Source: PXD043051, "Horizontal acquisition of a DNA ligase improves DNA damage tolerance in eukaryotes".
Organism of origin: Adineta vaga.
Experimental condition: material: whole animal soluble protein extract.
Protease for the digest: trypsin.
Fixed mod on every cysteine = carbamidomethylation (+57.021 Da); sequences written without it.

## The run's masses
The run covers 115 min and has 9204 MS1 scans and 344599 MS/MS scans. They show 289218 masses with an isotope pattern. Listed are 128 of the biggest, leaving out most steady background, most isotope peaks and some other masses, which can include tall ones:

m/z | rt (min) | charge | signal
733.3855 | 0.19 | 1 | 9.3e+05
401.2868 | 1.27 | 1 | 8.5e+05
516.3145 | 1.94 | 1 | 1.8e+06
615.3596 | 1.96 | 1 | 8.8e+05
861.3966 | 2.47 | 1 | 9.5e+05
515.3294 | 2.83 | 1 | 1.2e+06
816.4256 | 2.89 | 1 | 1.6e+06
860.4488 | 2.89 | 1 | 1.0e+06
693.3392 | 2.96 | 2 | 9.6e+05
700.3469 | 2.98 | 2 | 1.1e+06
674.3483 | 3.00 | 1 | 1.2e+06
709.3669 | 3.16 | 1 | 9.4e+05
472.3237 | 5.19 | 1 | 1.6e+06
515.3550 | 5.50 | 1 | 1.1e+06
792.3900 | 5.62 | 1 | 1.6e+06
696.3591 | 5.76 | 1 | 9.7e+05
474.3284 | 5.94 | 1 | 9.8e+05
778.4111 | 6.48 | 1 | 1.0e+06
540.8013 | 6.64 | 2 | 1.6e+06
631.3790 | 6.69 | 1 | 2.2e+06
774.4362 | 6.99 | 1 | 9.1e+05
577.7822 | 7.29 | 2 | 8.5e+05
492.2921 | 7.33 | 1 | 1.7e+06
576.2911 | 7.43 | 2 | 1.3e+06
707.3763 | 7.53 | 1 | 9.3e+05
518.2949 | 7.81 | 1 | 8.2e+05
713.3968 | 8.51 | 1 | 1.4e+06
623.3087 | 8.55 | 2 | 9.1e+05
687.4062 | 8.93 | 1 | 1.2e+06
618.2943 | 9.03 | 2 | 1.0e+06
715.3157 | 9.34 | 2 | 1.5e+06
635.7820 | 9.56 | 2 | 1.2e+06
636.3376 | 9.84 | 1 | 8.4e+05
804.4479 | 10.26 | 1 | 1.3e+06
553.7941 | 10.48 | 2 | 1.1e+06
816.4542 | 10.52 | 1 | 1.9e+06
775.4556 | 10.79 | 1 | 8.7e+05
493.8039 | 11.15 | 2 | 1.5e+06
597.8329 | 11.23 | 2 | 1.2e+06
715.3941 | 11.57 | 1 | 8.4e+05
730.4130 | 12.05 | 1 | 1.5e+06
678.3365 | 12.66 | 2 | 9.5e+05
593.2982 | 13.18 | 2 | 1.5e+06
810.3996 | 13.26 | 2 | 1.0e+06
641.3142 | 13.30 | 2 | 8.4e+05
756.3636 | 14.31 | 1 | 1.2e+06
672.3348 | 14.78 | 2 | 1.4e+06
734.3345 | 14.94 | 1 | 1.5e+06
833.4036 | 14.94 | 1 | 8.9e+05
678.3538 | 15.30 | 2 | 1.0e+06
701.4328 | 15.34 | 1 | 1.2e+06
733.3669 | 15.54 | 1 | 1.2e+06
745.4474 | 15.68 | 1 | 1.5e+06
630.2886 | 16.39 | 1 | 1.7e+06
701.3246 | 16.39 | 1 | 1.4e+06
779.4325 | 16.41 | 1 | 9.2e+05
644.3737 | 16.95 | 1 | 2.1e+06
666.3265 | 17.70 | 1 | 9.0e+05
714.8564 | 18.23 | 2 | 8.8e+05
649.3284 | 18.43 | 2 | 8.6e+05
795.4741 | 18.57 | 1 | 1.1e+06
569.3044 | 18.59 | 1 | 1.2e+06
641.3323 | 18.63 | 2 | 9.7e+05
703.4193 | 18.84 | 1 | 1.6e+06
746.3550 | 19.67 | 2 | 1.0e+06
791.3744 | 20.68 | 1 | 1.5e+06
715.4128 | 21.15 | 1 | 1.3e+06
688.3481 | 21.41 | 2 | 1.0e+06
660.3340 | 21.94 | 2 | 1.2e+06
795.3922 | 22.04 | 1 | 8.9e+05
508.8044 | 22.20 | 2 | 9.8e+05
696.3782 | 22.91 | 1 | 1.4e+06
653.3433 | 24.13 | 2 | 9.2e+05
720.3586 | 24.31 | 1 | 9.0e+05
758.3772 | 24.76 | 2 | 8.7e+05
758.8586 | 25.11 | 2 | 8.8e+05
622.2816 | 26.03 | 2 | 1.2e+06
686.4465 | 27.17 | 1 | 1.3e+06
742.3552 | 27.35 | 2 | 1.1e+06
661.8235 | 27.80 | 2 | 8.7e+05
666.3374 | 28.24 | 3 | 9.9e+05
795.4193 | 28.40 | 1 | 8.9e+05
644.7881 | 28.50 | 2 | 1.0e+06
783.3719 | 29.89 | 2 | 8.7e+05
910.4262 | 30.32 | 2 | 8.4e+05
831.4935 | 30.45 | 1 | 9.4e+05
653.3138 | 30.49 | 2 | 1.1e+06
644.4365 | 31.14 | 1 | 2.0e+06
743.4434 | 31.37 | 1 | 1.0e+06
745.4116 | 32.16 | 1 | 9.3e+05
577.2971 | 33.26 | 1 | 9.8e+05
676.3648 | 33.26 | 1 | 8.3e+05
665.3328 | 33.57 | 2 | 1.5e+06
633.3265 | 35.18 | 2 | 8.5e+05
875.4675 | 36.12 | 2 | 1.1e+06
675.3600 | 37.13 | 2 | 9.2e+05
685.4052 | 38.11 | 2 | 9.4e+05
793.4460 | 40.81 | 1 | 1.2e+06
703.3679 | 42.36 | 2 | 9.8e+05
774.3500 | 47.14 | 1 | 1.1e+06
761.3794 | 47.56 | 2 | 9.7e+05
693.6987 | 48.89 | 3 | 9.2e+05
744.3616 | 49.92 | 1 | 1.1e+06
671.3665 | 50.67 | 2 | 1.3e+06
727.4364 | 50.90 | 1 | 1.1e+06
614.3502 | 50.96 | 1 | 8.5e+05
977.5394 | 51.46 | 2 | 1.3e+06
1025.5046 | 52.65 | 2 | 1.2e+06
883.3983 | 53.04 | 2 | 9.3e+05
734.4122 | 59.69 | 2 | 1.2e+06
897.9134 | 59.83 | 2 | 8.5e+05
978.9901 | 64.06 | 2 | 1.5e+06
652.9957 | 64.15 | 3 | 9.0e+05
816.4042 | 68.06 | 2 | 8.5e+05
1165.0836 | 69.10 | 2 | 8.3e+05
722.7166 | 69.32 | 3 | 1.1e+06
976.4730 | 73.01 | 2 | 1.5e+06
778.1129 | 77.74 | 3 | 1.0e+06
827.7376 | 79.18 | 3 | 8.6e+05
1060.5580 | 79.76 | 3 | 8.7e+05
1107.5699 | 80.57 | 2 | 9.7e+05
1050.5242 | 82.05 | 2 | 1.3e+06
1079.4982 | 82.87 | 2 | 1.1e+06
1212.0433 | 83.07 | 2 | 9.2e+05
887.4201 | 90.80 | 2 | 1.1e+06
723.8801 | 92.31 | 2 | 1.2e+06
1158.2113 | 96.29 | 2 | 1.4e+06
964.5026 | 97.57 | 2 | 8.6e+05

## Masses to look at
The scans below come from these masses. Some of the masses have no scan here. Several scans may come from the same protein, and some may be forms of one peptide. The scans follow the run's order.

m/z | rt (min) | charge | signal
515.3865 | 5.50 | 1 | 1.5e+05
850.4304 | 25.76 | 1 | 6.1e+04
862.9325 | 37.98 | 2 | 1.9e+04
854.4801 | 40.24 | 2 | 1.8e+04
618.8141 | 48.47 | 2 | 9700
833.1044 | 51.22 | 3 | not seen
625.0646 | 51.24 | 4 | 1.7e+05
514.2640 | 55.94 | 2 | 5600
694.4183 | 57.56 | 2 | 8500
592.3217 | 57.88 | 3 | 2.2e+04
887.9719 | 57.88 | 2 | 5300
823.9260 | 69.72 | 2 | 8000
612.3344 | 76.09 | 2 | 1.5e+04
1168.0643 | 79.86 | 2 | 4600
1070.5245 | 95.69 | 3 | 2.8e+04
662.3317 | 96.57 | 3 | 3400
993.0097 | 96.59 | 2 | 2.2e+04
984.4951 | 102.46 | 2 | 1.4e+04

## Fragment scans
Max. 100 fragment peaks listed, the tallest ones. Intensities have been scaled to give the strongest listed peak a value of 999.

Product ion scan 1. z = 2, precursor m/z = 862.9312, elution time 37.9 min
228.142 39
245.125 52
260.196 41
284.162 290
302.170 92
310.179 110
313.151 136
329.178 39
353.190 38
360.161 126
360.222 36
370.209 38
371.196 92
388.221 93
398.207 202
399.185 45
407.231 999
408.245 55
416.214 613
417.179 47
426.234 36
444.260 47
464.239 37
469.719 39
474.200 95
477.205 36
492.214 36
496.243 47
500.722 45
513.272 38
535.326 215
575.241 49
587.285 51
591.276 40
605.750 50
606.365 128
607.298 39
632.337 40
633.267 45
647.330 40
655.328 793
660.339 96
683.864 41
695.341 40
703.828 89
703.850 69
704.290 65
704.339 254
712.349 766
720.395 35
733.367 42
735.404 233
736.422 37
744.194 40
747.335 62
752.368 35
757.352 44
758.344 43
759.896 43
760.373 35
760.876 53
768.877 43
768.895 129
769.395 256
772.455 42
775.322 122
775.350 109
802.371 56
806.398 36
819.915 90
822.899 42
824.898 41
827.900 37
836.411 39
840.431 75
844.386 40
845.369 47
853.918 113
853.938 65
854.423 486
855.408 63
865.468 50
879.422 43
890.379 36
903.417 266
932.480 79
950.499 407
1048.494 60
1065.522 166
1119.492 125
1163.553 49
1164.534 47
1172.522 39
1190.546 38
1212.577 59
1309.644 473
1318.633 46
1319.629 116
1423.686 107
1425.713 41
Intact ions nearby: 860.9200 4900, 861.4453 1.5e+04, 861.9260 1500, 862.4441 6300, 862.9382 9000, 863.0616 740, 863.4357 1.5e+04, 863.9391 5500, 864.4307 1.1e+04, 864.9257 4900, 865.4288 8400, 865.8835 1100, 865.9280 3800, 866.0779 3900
Explained peaks: y2 +YK = 310.179, y3 +P = 407.231, y4 +K = 535.326, y5 +A = 606.365, y6 +E = 735.404, y8 +SQ = 950.499, y9 +D = 1065.522, y10 +F = 1212.577, y11 +P = 1309.644, y11^2 = 655.328, y12 +N = 1423.686, y12^2 = 712.349, y13^2 +I = 768.895, b3 +STI = 302.170, b4 +N = 416.214, b5 +P = 513.272, b6 +F = 660.339, b7 +D = 775.350, b10 +SQE = 1119.492, b11 +A = 1190.546, b12 +K = 1318.633, y8-H2O = 932.480, y9-NH3 = 1048.494, y12-NH3^2 = 703.828, y13-H2O^2 = 759.896, y13-NH3^2 = 760.373, b3-H2O = 284.162, b4-H2O = 398.207, b4-NH3 = 399.185, b5-NH3 = 496.243, b7-H2O = 757.352, b7-NH3 = 758.344, b8-H2O = 844.386, b8-NH3 = 845.369, b11-H2O = 1172.522, a4 = 388.221, precursor-H2O^2 = 853.918, precursor-NH3^2 = 854.423, int(TINP) = 426.234, int(NPFD) = 474.200, int(PFDSQE) = 704.290, y13-NH3^2 iso1 = 760.876
Best candidate: STINPFDSQEAKPYK, probability 99%
From: COP9 signalosome complex subunit 2 (EDS130_LOCUS23157, A0A815KRH9, Adineta ricciae)

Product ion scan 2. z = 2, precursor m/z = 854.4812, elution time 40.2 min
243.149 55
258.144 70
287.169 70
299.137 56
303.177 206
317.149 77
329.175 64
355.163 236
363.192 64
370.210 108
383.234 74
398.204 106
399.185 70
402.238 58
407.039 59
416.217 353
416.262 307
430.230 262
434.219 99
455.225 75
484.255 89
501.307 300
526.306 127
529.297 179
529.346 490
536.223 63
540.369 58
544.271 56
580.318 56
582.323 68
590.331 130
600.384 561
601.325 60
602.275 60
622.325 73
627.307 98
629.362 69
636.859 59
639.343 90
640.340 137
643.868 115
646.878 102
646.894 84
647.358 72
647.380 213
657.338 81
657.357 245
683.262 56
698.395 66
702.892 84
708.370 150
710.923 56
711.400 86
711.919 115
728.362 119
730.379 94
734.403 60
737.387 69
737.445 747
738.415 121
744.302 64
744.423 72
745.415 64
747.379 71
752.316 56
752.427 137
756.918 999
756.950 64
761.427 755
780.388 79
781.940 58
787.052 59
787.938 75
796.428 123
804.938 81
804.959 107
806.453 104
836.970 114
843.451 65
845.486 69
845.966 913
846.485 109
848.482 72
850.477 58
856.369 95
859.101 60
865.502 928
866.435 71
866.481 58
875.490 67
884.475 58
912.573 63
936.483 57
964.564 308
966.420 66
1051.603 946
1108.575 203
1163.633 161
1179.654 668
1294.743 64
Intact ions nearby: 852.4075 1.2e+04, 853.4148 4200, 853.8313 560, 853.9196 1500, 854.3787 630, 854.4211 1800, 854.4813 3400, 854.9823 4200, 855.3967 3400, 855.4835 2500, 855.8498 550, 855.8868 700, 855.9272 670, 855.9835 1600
Explained peaks: y2 +QR = 303.177, y3 +I = 416.262, y4 +I = 529.346, y5 +A = 600.384, y6 +H = 737.445, y7 +Q = 865.502, y8 +V = 964.564, y9 +S = 1051.603, y9^2 = 526.306, y10 +Q = 1179.654, y10^2 = 590.331, y11^2 +L = 646.878, y13^2 +TQ = 761.427, y14^2 +S = 804.938, b4 = 416.217, b5 +L = 529.297, b6 +Q = 657.357, b8 +SV = 843.451, b10 +QH = 1108.575, y7-NH3 = 848.482, y13-H2O^2 = 752.427, y14-NH3^2 = 796.428, b4-H2O = 398.204, b4-NH3 = 399.185, b6-H2O = 639.343, b6-NH3 = 640.340, a6 = 629.362, precursor-H2O^2 = 845.486, precursor-NH3^2 = 845.966, int(QLQ) = 370.210, int(STQL) = 430.230
Best candidate: VSTQLQSVQHAIIQR, probability 99%
From: COP9 signalosome complex subunit 2 (EDS130_LOCUS23157, A0A815KRH9, Adineta ricciae)

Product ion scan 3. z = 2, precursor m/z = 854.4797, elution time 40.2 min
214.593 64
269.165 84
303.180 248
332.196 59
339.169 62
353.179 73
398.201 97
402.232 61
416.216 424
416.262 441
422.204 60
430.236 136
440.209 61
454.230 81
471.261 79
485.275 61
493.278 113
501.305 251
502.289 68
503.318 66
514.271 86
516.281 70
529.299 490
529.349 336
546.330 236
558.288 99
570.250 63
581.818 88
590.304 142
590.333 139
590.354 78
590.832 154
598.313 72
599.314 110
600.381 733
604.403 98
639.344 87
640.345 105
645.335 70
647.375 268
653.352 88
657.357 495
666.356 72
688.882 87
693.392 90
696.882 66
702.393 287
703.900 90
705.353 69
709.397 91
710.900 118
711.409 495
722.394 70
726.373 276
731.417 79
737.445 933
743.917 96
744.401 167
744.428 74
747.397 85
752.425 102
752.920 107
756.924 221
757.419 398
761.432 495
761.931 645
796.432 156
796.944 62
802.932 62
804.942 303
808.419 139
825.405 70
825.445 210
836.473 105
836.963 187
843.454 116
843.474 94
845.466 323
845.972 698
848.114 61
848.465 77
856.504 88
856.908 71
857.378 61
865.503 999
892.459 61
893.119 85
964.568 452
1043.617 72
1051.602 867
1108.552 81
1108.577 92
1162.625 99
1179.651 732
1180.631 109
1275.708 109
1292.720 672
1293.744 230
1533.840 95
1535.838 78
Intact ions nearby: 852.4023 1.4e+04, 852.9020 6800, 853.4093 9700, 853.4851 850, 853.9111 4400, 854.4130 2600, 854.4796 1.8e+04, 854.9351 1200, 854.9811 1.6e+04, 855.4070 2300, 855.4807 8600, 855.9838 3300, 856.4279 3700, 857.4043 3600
The same precursor as scan 2 and at about the same time. Recurring here: that scan's y6, y7, y8, y9, y10, y10^2, y13^2 and y14^2.
Explained peaks: y2 +QR = 303.180, y3 +I = 416.262, y4 +I = 529.349, y5 +A = 600.381, y6 +H = 737.445, y7 +Q = 865.503, y8 +V = 964.568, y9 +S = 1051.602, y10 +Q = 1179.651, y10^2 = 590.333, y12^2 +QL = 710.900, y13^2 +T = 761.432, y14^2 +S = 804.942, b4 = 416.216, b5 +L = 529.299, b6 +Q = 657.357, b7 +S = 744.401, b8 +V = 843.454, b10 +QH = 1108.577, b11^2 +A = 590.304, b12 +I = 1292.720, b14 +IQ = 1533.840, y7-NH3 = 848.465, y10-NH3 = 1162.625, y10-NH3^2 = 581.818, y11-NH3 = 1275.708, y12-NH3^2 = 702.393, y13-H2O^2 = 752.425, y13-NH3^2 = 752.920, y14-NH3^2 = 796.432, b4-H2O = 398.201, b6-H2O = 639.344, b7-H2O = 726.373, b8-H2O = 825.445, a5 = 501.305, precursor-H2O^2 = 845.466, precursor-NH3^2 = 845.972, y10^2 iso1 = 590.832, y13^2 iso1 = 761.931
Best candidate: VSTQLQSVQHAIIQR, probability 99%
From: COP9 signalosome complex subunit 2 (EDS130_LOCUS23157, A0A815KRH9, Adineta ricciae)

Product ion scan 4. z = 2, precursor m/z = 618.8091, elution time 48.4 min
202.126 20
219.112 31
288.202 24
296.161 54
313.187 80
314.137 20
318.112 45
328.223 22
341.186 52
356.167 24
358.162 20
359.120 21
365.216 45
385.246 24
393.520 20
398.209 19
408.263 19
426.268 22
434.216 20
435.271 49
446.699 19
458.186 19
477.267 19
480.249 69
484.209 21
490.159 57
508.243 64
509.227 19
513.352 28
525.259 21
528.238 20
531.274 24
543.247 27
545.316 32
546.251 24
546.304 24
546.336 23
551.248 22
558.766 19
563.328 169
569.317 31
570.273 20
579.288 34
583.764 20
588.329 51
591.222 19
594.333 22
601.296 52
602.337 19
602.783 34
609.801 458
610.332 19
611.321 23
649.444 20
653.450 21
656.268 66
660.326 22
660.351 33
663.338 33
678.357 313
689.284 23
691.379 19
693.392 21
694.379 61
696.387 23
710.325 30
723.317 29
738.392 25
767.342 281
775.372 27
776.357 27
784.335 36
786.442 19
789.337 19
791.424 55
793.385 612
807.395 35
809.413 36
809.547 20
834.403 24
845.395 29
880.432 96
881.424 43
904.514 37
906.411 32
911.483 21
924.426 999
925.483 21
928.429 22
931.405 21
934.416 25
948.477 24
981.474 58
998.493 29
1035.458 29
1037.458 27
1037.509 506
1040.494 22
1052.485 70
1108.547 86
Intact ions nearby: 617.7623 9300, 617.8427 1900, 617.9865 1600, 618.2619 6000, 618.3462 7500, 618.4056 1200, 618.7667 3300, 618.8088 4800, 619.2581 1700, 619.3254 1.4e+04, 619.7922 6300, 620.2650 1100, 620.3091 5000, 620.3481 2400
Explained peaks: y2 +IR = 288.202, y3 +F = 435.271, y4 +Q = 563.328, y5 +D = 678.357, y6 +D = 793.385, y7 +M = 924.426, y8 +I = 1037.509, y9 +A = 1108.547, b3 +QAI = 313.187, y4-H2O = 545.316, y4-NH3 = 546.304, y5-H2O = 660.351, y6-H2O = 775.372, y6-NH3 = 776.357, y7-H2O = 906.411, b3-NH3 = 296.161, b6-H2O = 656.268, b7-H2O = 784.335, b8-H2O = 931.405, precursor-H2O^2 = 609.801, int(DDQ) = 359.120, int(MDDQ) = 490.159
Best candidate: QAIMDDQFIR, probability 99%
From: COP9 signalosome complex subunit 2 (EDS130_LOCUS23157, A0A815KRH9, Adineta ricciae)

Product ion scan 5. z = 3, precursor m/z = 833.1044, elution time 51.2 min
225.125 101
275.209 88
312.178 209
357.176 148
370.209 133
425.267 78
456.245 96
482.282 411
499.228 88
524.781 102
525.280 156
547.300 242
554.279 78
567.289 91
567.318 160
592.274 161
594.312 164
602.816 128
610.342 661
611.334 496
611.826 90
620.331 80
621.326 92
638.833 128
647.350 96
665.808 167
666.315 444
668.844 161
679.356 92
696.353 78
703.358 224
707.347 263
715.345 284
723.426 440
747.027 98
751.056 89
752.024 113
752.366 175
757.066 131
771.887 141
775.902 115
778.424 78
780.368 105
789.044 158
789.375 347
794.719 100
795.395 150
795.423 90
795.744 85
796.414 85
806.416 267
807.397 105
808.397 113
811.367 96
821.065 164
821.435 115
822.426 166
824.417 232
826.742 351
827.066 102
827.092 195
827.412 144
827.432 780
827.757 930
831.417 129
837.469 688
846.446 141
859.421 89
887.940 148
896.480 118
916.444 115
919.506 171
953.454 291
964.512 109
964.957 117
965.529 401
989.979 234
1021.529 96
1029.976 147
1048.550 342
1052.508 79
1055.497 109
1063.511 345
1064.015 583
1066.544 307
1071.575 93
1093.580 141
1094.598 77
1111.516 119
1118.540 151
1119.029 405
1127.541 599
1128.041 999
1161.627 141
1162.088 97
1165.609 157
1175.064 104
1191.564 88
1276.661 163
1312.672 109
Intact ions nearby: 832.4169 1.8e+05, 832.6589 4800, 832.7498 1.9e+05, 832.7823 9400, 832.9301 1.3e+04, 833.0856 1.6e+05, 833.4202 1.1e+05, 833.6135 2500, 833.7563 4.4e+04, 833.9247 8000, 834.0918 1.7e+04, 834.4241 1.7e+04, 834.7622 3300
Explained peaks: y2 +HR = 312.178, y3 +L = 425.267, y4 +G = 482.282, y5 +Q = 610.342, y6 +I = 723.426, y7 +N = 837.469, y8 +Q = 965.529, y9 +Q = 1093.580, y9^2 = 547.300, y10^2 +Q = 611.334, y11^2 +D = 668.844, y14^2 +LEL = 846.446, y16^2 +HV = 964.512, y17^2 +N = 1021.529, y19^3 +QV = 757.066, b3 +IDQ = 357.176, b4 +V = 456.245, b6 +NH = 707.347, b7 +V = 806.416, b8 +L = 919.506, b9 +E = 1048.550, b9^2 = 524.781, b10 +L = 1161.627, b11 +D = 1276.661, b11^2 = 638.833, b15^2 = 887.940, b20^2 = 1162.088, y10-NH3^2 = 602.816, a6 = 679.356, a7 = 778.424, precursor-H2O^3 = 827.092, precursor-NH3^3 = 827.432, int(QQQN) = 499.228
Best candidate: IDQVNHVLELDQQQNIQGLHR, probability 99%
From: a variant or close relative of COP9 signalosome complex subunit 2 (EDS130_LOCUS23157, A0A815KRH9, Adineta ricciae)
Probable co-eluting peptide: LQQFFNHHMFVLEQEEYKK, 3+, precursor 832.41. Ions: y2 = 275.209, b3 = 370.209, y4 = 567.318, y5 = 696.353, y6 = 824.417, y7 = 953.454, b8 = 1052.508, y8 = 1066.544, y9 = 1165.609, y10 = 1312.672

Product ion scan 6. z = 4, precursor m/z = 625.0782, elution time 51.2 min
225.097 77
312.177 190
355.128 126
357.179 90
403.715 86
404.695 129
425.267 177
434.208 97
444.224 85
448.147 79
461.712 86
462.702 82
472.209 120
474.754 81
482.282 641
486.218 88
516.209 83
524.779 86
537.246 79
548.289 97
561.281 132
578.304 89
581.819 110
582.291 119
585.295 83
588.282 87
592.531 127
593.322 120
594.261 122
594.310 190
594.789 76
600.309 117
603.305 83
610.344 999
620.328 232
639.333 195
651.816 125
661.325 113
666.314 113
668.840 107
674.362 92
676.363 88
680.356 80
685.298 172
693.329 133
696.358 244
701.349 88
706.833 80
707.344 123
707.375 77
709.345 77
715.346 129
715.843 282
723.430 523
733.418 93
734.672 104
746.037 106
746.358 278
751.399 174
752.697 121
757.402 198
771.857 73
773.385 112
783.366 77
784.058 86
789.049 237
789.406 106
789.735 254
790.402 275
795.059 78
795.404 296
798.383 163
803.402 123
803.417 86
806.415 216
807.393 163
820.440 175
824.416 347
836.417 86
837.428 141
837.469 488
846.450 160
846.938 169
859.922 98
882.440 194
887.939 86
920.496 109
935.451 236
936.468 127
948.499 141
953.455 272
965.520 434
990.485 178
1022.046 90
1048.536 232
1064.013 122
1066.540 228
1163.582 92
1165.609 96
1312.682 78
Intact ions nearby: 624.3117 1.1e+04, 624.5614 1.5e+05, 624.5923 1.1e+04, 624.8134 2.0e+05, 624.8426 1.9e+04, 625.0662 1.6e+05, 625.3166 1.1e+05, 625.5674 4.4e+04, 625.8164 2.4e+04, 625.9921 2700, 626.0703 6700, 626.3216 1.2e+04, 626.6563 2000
The same neutral mass as scan 5, at another charge and at about the same time. The peaks in common include scan 5's y3, y4, y5, y6, y7, y8, y11^2 and y14^2.
Explained peaks: y2 +HR = 312.177, y3 +L = 425.267, y4 +G = 482.282, y5 +Q = 610.344, y6 +I = 723.430, y7 +N = 837.469, y8 +Q = 965.520, y11^2 +DQQ = 668.840, y14^2 +LEL = 846.450, y20^3 = 795.404, b3 +IDQ = 357.179, b6 +VNH = 707.344, b7 +V = 806.415, b7^2 = 403.715, b9 +LE = 1048.536, b9^2 = 524.779, b15^2 = 887.939, y5-NH3 = 593.322, y7-NH3 = 820.440, y8-NH3 = 948.499, y8-NH3^2 = 474.754, y14-H2O^2 = 837.428, int(ELDQ) = 486.218
Best candidate: IDQVNHVLELDQQQNIQGLHR, probability 99%
From: a variant or close relative of COP9 signalosome complex subunit 2 (EDS130_LOCUS23157, A0A815KRH9, Adineta ricciae)
Probable co-eluting peptide: LQQFFNHHMFVLEQEEYKK, 4+, precursor 624.56. Ions: y5 = 696.358, y6 = 824.416, y7 = 953.455, y8 = 1066.540, y9 = 1165.609, y10 = 1312.682

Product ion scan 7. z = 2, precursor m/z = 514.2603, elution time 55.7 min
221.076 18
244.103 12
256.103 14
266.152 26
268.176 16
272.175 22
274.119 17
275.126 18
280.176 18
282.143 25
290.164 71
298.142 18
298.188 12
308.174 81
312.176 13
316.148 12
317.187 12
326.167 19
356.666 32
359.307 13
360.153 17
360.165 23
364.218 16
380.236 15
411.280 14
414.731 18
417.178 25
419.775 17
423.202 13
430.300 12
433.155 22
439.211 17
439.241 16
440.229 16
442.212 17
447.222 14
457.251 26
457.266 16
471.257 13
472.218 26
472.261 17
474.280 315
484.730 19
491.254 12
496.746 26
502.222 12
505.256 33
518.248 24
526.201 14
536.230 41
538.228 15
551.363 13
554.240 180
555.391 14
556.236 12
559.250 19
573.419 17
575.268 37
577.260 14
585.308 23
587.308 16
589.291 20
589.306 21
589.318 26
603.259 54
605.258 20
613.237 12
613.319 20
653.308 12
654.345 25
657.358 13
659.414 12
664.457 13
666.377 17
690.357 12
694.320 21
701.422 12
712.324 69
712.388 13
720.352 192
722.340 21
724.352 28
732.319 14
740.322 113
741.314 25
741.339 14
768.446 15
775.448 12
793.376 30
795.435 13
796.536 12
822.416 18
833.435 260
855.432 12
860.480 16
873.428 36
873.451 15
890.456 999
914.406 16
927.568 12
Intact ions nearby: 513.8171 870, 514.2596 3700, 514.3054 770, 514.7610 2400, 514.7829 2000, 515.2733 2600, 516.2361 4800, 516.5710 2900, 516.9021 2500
Explained peaks: y3 +WIR = 474.280, y4 +D = 589.306, y5 +M = 720.352, y6 +L = 833.435, y7 +G = 890.456, b3 +HGL = 308.174, b4 +M = 439.211, b5 +D = 554.240, b6 +W = 740.322, y3-NH3 = 457.251, y7-NH3 = 873.428, b3-H2O = 290.164, b5-H2O = 536.230, a3 = 280.176, a6 = 712.324, precursor-H2O^2 = 505.256, int(GLMD) = 417.178, int(MDW) = 433.155
Best candidate: HGLMDWIR, probability 99%
From: Cytochrome-b5 reductase (XAT740_LOCUS28214, A0A815CVG2, Adineta ricciae)

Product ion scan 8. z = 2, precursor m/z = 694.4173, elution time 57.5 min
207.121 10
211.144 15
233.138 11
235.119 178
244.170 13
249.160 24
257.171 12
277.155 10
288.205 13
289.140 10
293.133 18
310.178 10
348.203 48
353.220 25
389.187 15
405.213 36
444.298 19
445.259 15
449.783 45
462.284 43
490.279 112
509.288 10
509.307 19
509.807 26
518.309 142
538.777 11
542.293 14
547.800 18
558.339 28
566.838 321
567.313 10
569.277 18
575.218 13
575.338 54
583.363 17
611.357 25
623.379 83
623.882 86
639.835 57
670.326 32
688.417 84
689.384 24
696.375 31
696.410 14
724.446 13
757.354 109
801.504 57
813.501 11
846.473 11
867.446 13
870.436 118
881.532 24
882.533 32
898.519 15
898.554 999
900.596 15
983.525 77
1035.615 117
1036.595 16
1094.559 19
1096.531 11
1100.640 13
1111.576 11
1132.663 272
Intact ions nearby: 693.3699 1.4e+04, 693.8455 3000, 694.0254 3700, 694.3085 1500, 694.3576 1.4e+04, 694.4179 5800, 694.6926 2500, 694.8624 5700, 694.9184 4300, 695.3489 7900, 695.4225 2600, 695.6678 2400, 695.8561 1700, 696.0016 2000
Explained peaks: y2 +IR = 288.205, y4 +GV = 444.298, y5 +M = 575.338, y6 +I = 688.417, y7 +L = 801.504, y8 +P = 898.554, y8^2 = 449.783, y9 +H = 1035.615, y9^2 = 518.309, y10 +P = 1132.663, y10^2 = 566.838, y11^2 +I = 623.379, b4 = 353.220, b5 +H = 490.279, b8 +PLI = 813.501, b11 +MGV = 1100.640, y8-NH3 = 881.532, y9-NH3^2 = 509.807, a5 = 462.284, int(IP) = 211.144, int(PH) = 235.119, int(IPH) = 348.203, int(IPHP) = 445.259, int(PHPLI) = 558.339, int(PLIMGV) = 611.357, int(PHPLIM) = 689.384, y11^2 iso1 = 623.882
Best candidate: AAIPHPLIMGVIR, probability 99%
From: COP9 signalosome complex subunit 2 (EDS130_LOCUS23157, A0A815KRH9, Adineta ricciae)

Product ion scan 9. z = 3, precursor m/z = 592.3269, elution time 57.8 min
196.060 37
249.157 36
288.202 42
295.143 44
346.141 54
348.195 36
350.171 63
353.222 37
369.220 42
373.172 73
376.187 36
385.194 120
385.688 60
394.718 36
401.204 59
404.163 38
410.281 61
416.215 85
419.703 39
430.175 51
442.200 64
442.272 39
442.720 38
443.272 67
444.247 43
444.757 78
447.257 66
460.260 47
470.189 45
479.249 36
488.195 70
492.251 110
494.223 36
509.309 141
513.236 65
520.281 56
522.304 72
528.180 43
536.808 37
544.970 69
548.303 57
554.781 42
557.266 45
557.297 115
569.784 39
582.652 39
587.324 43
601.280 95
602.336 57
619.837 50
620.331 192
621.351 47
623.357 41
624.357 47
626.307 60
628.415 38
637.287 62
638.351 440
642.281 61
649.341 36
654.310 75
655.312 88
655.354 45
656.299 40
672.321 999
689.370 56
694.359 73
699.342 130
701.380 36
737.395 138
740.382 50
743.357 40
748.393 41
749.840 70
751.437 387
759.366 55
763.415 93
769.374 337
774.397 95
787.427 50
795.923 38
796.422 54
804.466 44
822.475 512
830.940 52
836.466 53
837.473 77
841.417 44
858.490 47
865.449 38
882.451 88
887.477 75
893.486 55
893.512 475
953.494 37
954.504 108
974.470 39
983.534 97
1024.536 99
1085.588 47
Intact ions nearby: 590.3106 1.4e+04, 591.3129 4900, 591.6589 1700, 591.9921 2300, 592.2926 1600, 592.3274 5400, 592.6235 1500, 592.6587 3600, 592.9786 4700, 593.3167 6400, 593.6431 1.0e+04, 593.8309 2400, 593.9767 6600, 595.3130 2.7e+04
Explained peaks: y4 = 509.309, y5 +E = 638.351, y6 +I = 751.437, y7 +A = 822.475, y8 +A = 893.512, y8^2 = 447.257, y14^2 = 795.923, b4 = 442.272, b5 +D = 557.297, b6 +D = 672.321, b7 +P = 769.374, b7^2 = 385.194, b8 +L = 882.451, b9 +A = 953.494, b10 +A = 1024.536, y7-H2O = 804.466, b6-H2O = 654.310, b7-H2O^2 = 376.187, int(PLAA) = 353.222, int(KED) = 373.172, int(AIES) = 401.204, y14^2 iso1 = 796.422
Best candidate: ALKEDDPLAAIESFKK, probability 99%
From: COP9 signalosome complex subunit 2 (EDS130_LOCUS23157, A0A815KRH9, Adineta ricciae)
Probable co-eluting peptide: VTFVNFTVTR, 2+, precursor 592.33. Ions: b3 = 348.195, y5 = 623.357, y6 = 737.395, y7 = 836.466, y8 = 983.534

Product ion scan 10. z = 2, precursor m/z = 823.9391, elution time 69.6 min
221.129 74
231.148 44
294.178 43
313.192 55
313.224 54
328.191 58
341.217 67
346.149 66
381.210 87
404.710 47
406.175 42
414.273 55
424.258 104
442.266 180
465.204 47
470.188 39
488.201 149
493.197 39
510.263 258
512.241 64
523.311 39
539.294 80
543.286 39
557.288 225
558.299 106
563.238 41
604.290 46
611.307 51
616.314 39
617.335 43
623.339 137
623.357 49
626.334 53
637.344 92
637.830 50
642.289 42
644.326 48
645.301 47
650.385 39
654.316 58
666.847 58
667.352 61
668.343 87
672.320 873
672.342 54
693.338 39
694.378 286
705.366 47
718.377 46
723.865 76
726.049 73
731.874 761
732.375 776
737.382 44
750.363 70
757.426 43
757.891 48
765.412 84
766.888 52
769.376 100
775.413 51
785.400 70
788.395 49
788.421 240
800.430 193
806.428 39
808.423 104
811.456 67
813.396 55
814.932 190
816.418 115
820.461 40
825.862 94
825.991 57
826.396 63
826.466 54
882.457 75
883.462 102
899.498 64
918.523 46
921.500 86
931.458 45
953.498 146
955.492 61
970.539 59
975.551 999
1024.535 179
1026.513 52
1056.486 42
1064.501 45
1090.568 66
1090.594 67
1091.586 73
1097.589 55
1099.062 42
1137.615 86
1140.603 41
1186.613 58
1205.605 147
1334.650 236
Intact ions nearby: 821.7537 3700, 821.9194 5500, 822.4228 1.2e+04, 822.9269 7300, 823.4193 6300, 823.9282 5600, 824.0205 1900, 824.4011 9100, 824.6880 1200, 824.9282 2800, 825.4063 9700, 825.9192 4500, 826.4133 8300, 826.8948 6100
Against scan 9, this peptide measures about 128.10 Da lighter. Shared peaks include that scan's b4, b5, b6, b7, b8, b9 and b10. Shifted by that mass: scan 9's y4 to 381.210 (y3 here), y5 to 510.263 (y4 here), y6 to 623.339 (y5 here), y7 to 694.378 (y6 here), y8 to 765.412 (y7 here).
Explained peaks: y2 +FK = 294.178, y3 +S = 381.210, y4 +E = 510.263, y5 +I = 623.339, y6 +A = 694.378, y7 +A = 765.412, y9 +PL = 975.551, y10 +D = 1090.568, y11 +D = 1205.605, y12 +E = 1334.650, y13^2 +K = 731.874, y14^2 +L = 788.421, b3 +ALK = 313.224, b4 +E = 442.266, b5 +D = 557.288, b6 +D = 672.320, b7 +P = 769.376, b8 +L = 882.457, b9 +A = 953.498, b10 +A = 1024.535, b11 +I = 1137.615, b4-H2O = 424.258, b6-H2O = 654.316, b13-H2O^2 = 668.343, a4 = 414.273, a6 = 644.326, precursor-H2O^2 = 814.932, int(KEDD) = 488.201, y13^2 iso1 = 732.375
Best candidate: ALKEDDPLAAIESFK, probability 99%
From: COP9 signalosome complex subunit 2 (EDS130_LOCUS23157, A0A815KRH9, Adineta ricciae)

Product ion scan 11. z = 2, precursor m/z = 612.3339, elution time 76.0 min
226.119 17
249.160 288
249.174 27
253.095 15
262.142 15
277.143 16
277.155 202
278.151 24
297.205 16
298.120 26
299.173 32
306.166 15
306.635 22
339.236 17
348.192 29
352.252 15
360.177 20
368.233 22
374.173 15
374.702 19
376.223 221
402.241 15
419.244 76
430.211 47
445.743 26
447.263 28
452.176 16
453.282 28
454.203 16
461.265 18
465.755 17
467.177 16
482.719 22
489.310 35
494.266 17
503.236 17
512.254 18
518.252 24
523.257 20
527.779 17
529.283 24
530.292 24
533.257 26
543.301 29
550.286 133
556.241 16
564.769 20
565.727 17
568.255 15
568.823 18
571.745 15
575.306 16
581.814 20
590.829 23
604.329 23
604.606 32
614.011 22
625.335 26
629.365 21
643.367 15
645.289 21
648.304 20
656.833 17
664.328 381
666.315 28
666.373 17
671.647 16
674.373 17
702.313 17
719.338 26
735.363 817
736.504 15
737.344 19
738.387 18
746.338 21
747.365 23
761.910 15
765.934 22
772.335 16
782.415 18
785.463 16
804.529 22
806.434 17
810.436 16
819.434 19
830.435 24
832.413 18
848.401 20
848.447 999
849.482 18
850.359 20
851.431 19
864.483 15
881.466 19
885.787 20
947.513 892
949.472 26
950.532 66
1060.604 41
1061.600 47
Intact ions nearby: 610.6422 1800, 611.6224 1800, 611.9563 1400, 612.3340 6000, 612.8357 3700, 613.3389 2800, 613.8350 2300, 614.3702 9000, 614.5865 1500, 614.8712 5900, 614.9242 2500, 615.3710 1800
Explained peaks: y3 +LMR = 419.244, y4 +M = 550.286, y5 +N = 664.328, y6 +A = 735.363, y7 +L = 848.447, y8 +V = 947.513, y9 +L = 1060.604, b2 +YL = 277.155, b3 +V = 376.223, b4 +L = 489.310, y4-NH3 = 533.257, y8-NH3^2 = 465.755, a2 = 249.160, int(LAN) = 299.173, int(LANM) = 430.211, y9 iso1 = 1061.600
Best candidate: YLVLANMLMR, probability 99%
From: COP9 signalosome complex subunit 2 (EDS130_LOCUS23157, A0A815KRH9, Adineta ricciae)

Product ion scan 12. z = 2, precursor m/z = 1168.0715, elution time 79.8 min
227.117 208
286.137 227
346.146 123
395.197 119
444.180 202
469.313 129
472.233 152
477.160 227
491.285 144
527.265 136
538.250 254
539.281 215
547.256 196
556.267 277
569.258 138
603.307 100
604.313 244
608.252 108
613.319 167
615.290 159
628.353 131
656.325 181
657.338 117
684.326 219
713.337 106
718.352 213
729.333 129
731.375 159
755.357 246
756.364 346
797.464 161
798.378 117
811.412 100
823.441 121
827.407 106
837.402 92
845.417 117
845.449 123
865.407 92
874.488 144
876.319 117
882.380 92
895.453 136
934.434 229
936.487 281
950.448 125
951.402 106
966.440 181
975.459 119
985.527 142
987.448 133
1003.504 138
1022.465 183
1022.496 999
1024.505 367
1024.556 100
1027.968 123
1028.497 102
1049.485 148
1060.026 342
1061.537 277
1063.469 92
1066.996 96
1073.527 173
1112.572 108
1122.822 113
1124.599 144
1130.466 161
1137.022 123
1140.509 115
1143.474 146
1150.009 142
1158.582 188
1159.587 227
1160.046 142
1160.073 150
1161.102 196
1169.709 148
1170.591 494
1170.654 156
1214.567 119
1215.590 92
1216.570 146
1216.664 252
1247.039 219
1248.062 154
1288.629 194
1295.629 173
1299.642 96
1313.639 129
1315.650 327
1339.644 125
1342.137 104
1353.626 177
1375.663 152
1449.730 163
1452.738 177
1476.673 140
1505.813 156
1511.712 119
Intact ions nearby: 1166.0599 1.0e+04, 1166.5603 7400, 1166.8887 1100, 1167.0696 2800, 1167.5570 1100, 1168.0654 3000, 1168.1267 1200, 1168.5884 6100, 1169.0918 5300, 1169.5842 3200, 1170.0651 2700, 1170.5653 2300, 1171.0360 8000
Explained peaks: y5 = 603.307, y6 +Q = 731.375, y9 +GAY = 1022.496, y13 = 1449.730, y19^2 = 1060.026, b5 = 556.267, b6 +Q = 684.326, b7 +A = 755.357, b9 +MT = 987.448, b11 +NL = 1214.567, b12 +V = 1313.639, y4-NH3 = 472.233, b5-H2O = 538.250, b12-H2O = 1295.629, b13-NH3 = 1353.626, a3 = 286.137, a6 = 656.325, int(PEIQA) = 539.281
Best candidate: TDPEIQAMTNLVGAYQNNDIK, probability 90%
From: COP9 signalosome complex subunit 2 (EDS130_LOCUS23157, A0A815KRH9, Adineta ricciae)

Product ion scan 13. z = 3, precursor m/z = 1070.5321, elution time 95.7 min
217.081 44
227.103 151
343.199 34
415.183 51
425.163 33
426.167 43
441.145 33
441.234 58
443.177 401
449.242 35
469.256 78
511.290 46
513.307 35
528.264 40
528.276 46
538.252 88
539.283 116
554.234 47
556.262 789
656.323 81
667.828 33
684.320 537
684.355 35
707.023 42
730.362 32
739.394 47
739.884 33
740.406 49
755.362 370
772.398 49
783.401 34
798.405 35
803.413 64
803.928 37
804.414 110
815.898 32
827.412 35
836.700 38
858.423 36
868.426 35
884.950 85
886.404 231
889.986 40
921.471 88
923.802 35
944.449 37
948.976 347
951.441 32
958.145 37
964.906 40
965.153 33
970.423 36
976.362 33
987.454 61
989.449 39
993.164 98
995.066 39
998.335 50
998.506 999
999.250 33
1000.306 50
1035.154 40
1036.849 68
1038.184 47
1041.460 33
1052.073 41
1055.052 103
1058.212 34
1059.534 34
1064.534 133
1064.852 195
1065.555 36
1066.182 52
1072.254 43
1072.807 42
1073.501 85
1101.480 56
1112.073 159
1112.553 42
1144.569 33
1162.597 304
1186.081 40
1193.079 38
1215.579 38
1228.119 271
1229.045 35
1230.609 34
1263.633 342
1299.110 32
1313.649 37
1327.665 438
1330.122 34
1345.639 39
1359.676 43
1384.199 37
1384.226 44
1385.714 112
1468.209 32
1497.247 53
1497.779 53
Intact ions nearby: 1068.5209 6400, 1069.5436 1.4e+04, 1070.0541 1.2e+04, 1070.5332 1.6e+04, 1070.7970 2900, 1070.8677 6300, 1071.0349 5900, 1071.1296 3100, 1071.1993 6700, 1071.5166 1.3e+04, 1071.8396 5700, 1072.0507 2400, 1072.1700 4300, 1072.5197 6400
Against scan 12, this peptide measures about 874.45 Da heavier. The peaks in common include scan 12's b5, b6, b7, b9 and b12. Shifted by that mass, divided by the ion's charge: scan 12's y19^2 to 1497.247 (y26^2 here).
Explained peaks: y8^2 = 511.290, y12^2 = 739.394, y13^2 +Q = 803.413, y14^2 +Y = 884.950, y16^2 +GA = 948.976, y17^2 +V = 998.506, y18^2 +L = 1055.052, y19^2 +N = 1112.073, y20^2 +T = 1162.597, y21^2 +M = 1228.119, y22^2 +A = 1263.633, y23^2 +Q = 1327.665, y24^2 +I = 1384.199, y26^2 +PE = 1497.247, y27^3 +D = 1036.849, b2 +TD = 217.081, b4 +PE = 443.177, b5 +I = 556.262, b6 +Q = 684.320, b7 +A = 755.362, b8 +M = 886.404, b9 +T = 987.454, b10 +N = 1101.480, b12 +LV = 1313.649, b4-H2O = 425.163, b5-H2O = 538.252, b9-NH3 = 970.423, a4 = 415.183, a5 = 528.264, a6 = 656.323, precursor-H2O^3 = 1064.534, precursor-NH3^3 = 1064.852, int(PE) = 227.103, int(PEIQA) = 539.283
Best candidate: TDPEIQAMTNLVGAYQNNDIKEFESILR, probability 99%
From: COP9 signalosome complex subunit 2 (EDS130_LOCUS23157, A0A815KRH9, Adineta ricciae)

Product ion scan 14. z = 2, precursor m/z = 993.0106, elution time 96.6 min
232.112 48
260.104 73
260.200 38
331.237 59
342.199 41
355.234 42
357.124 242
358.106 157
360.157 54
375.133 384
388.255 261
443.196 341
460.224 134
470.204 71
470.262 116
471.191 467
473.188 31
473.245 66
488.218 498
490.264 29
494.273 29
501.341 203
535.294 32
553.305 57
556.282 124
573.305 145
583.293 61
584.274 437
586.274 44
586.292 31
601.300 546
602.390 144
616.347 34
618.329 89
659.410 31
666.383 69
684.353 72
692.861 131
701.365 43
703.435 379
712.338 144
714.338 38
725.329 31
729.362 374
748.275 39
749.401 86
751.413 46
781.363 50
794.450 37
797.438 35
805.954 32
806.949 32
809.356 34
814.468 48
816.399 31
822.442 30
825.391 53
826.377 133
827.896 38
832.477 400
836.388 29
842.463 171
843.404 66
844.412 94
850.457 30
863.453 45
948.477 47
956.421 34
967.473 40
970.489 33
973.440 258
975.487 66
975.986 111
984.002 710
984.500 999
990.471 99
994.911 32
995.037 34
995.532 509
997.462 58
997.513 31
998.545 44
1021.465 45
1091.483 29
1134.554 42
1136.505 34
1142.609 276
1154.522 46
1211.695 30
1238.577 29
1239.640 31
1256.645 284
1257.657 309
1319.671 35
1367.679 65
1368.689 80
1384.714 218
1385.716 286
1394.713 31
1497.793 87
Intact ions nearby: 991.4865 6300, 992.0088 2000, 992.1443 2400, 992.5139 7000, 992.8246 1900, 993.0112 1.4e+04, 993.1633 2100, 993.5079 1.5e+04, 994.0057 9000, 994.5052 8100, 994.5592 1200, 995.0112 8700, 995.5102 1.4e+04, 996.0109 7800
Explained peaks: y2 +LK = 260.200, y3 +A = 331.237, y4 +G = 388.255, y5 +L = 501.341, y6 +T = 602.390, y7 +T = 703.435, y8 +E = 832.477, y9 +Y = 995.532, y10 +F = 1142.609, y11 +N = 1256.645, y12 +Q = 1384.714, y12^2 = 692.861, y13 +L = 1497.793, y13^2 = 749.401, y14^2 +L = 805.954, y15^2 +D = 863.453, b2 +QM = 260.104, b3 +D = 375.133, b4 +L = 488.218, b5 +L = 601.300, b6 +Q = 729.362, b7 +N = 843.404, b8 +F = 990.471, y8-H2O = 814.468, y11-NH3 = 1239.640, y12-NH3 = 1367.679, y12-NH3^2 = 684.353, y14-NH3^2 = 797.438, b3-H2O = 357.124, b3-NH3 = 358.106, b4-H2O = 470.204, b4-NH3 = 471.191, b5-H2O = 583.293, b5-NH3 = 584.274, b6-NH3 = 712.338, b7-H2O = 825.391, b7-NH3 = 826.377, b8-NH3 = 973.440, b9-NH3 = 1136.505, a2 = 232.112, a4 = 460.224, a5 = 573.305, a6 = 701.365, precursor-H2O^2 = 984.002, precursor-NH3^2 = 984.500, int(DLL) = 342.199, int(LLQ) = 355.234, int(MDL) = 360.157, int(DLLQ) = 470.262, int(MDLL) = 473.245, y11 iso1 = 1257.657, y12-NH3 iso1 = 1368.689, y12 iso1 = 1385.716
Best candidate: QMDLLQNFYETTLGALK, probability 99%
From: a variant or close relative of COP9 signalosome complex subunit 2 (EDS130_LOCUS23157, A0A815KRH9, Adineta ricciae)

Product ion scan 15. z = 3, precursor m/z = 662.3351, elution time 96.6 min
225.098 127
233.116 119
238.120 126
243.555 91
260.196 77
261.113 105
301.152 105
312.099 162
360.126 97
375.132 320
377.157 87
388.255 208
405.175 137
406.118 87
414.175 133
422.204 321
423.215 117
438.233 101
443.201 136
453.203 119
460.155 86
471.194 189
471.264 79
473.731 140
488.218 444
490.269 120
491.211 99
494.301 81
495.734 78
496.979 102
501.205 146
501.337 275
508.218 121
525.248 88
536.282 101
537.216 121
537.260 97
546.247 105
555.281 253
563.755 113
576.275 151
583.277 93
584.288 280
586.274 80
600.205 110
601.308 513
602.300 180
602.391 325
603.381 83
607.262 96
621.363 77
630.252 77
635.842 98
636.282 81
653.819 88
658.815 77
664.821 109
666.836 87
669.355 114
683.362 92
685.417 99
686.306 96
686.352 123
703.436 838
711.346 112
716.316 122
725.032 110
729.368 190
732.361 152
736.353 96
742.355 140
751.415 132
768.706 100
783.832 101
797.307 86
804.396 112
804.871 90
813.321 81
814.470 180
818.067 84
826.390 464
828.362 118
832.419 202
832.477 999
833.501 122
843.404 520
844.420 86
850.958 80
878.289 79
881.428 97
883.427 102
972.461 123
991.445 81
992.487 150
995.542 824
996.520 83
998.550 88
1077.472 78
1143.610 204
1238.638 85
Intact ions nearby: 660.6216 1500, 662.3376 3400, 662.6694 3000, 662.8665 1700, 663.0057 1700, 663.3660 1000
Same neutral mass as scan 14, at another charge and at about the same time. Shared peaks include scan 14's b7, y2, y4, y5, y6, y7, y8 and y9.
Explained peaks: y2 +LK = 260.196, y4 +GA = 388.255, y5 +L = 501.337, y6 +T = 602.391, y7 +T = 703.436, y8 +E = 832.477, y9 +Y = 995.542, b3 +QMD = 375.132, b4 +L = 488.218, b5 +L = 601.308, b6 +Q = 729.368, b7 +N = 843.404, y7-H2O = 685.417, y8-H2O = 814.470, y11-H2O = 1238.638, b4-NH3 = 471.194, b6-H2O = 711.346, b7-NH3 = 826.390, b8-H2O = 972.461
Best candidate: QMDLLQNFYETTLGALK, probability 90%
From: a variant or close relative of COP9 signalosome complex subunit 2 (EDS130_LOCUS23157, A0A815KRH9, Adineta ricciae)

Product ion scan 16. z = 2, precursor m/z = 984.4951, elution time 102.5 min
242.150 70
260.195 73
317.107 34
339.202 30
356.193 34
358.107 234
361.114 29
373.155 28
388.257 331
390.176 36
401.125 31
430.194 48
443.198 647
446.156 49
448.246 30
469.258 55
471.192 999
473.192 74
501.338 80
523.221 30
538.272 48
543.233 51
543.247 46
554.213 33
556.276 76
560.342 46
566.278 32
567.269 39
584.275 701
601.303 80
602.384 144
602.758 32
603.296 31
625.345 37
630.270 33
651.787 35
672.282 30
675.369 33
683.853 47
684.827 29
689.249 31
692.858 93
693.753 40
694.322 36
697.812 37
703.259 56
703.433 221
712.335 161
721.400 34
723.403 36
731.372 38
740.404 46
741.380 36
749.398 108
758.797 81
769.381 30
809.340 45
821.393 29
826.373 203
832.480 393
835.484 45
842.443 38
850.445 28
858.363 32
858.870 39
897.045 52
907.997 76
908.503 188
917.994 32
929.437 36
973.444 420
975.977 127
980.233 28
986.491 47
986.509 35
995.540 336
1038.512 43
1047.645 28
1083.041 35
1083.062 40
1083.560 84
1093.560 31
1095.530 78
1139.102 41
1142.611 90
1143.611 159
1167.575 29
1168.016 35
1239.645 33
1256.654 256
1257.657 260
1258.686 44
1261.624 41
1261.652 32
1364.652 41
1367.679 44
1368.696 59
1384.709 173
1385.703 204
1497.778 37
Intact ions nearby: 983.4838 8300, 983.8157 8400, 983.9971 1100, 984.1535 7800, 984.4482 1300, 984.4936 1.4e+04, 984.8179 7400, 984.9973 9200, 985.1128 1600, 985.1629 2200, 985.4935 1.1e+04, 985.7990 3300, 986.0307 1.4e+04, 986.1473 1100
Against scan 15, the neutral mass is about 17.01 Da lighter. The peaks in common include scan 15's y2, y4, y5, y6, y7, y8 and y9.
Explained peaks: y2 +LK = 260.195, y4 +GA = 388.257, y5 +L = 501.338, y6 +T = 602.384, y7 +T = 703.433, y8 +E = 832.480, y9 +Y = 995.540, y10 +F = 1142.611, y11 +N = 1256.654, y12 +Q = 1384.709, y12^2 = 692.858, y13 +L = 1497.778, y13^2 = 749.398, b3 +[-17.0265]-QMD = 358.107, b4 +L = 471.192, b5 +L = 584.275, b6 +Q = 712.335, b7 +N = 826.373, b8 +F = 973.444, y11-NH3 = 1239.645, y12-NH3 = 1367.679, y12-H2O^2 = 683.853, y13-H2O^2 = 740.404, b6-H2O = 694.322, b7-NH3 = 809.340, a4 = 443.198, a5 = 556.276, precursor-NH3^2 = 975.977, int(LQ) = 242.150, int(LQN) = 356.193, int(QNF) = 390.176, y11 iso1 = 1257.657, y12 iso1 = 1385.703
Best candidate: [-17.0265]-QMDLLQNFYETTLGALK, probability 99%
From: a variant or close relative of COP9 signalosome complex subunit 2 (EDS130_LOCUS23157, A0A815KRH9, Adineta ricciae)

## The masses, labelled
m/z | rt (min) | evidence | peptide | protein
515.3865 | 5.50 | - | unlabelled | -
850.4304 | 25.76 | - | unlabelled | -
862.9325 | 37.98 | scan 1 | STINPFDSQEAKPYK | COP9 signalosome complex subunit 2 (A0A815KRH9)
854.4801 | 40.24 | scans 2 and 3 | VSTQLQSVQHAIIQR | COP9 signalosome complex subunit 2 (A0A815KRH9)
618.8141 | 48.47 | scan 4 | QAIMDDQFIR | COP9 signalosome complex subunit 2 (A0A815KRH9)
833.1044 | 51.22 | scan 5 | IDQVNHVLELDQQQNIQGLHR | a variant or close relative of COP9 signalosome complex subunit 2 (A0A815KRH9)
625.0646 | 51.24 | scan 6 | IDQVNHVLELDQQQNIQGLHR | a variant or close relative of COP9 signalosome complex subunit 2 (A0A815KRH9)
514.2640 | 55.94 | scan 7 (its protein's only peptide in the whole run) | HGLMDWIR | Cytochrome-b5 reductase (A0A815CVG2) (rests on one peptide)
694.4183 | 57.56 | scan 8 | AAIPHPLIMGVIR | COP9 signalosome complex subunit 2 (A0A815KRH9)
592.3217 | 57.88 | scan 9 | ALKEDDPLAAIESFKK | COP9 signalosome complex subunit 2 (A0A815KRH9)
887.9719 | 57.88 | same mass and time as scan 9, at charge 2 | ALKEDDPLAAIESFKK | COP9 signalosome complex subunit 2 (A0A815KRH9)
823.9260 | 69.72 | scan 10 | ALKEDDPLAAIESFK | COP9 signalosome complex subunit 2 (A0A815KRH9)
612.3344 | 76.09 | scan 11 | YLVLANMLMR | COP9 signalosome complex subunit 2 (A0A815KRH9)
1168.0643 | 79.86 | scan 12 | TDPEIQAMTNLVGAYQNNDIK | COP9 signalosome complex subunit 2 (A0A815KRH9)
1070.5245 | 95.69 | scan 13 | TDPEIQAMTNLVGAYQNNDIKEFESILR | COP9 signalosome complex subunit 2 (A0A815KRH9)
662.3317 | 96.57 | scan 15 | QMDLLQNFYETTLGALK | a variant or close relative of COP9 signalosome complex subunit 2 (A0A815KRH9)
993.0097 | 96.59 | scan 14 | QMDLLQNFYETTLGALK | a variant or close relative of COP9 signalosome complex subunit 2 (A0A815KRH9)
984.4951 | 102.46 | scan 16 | [-17.0265]-QMDLLQNFYETTLGALK | a variant or close relative of COP9 signalosome complex subunit 2 (A0A815KRH9)

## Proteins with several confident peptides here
- Scans 1, 2, 3, 4, 5, 6, 8, 9, 10, 11, 12, 13, 14, 15 and 16: 11 peptides of COP9 signalosome complex subunit 2 (EDS130_LOCUS23157, A0A815KRH9, Adineta ricciae) or of its close relatives.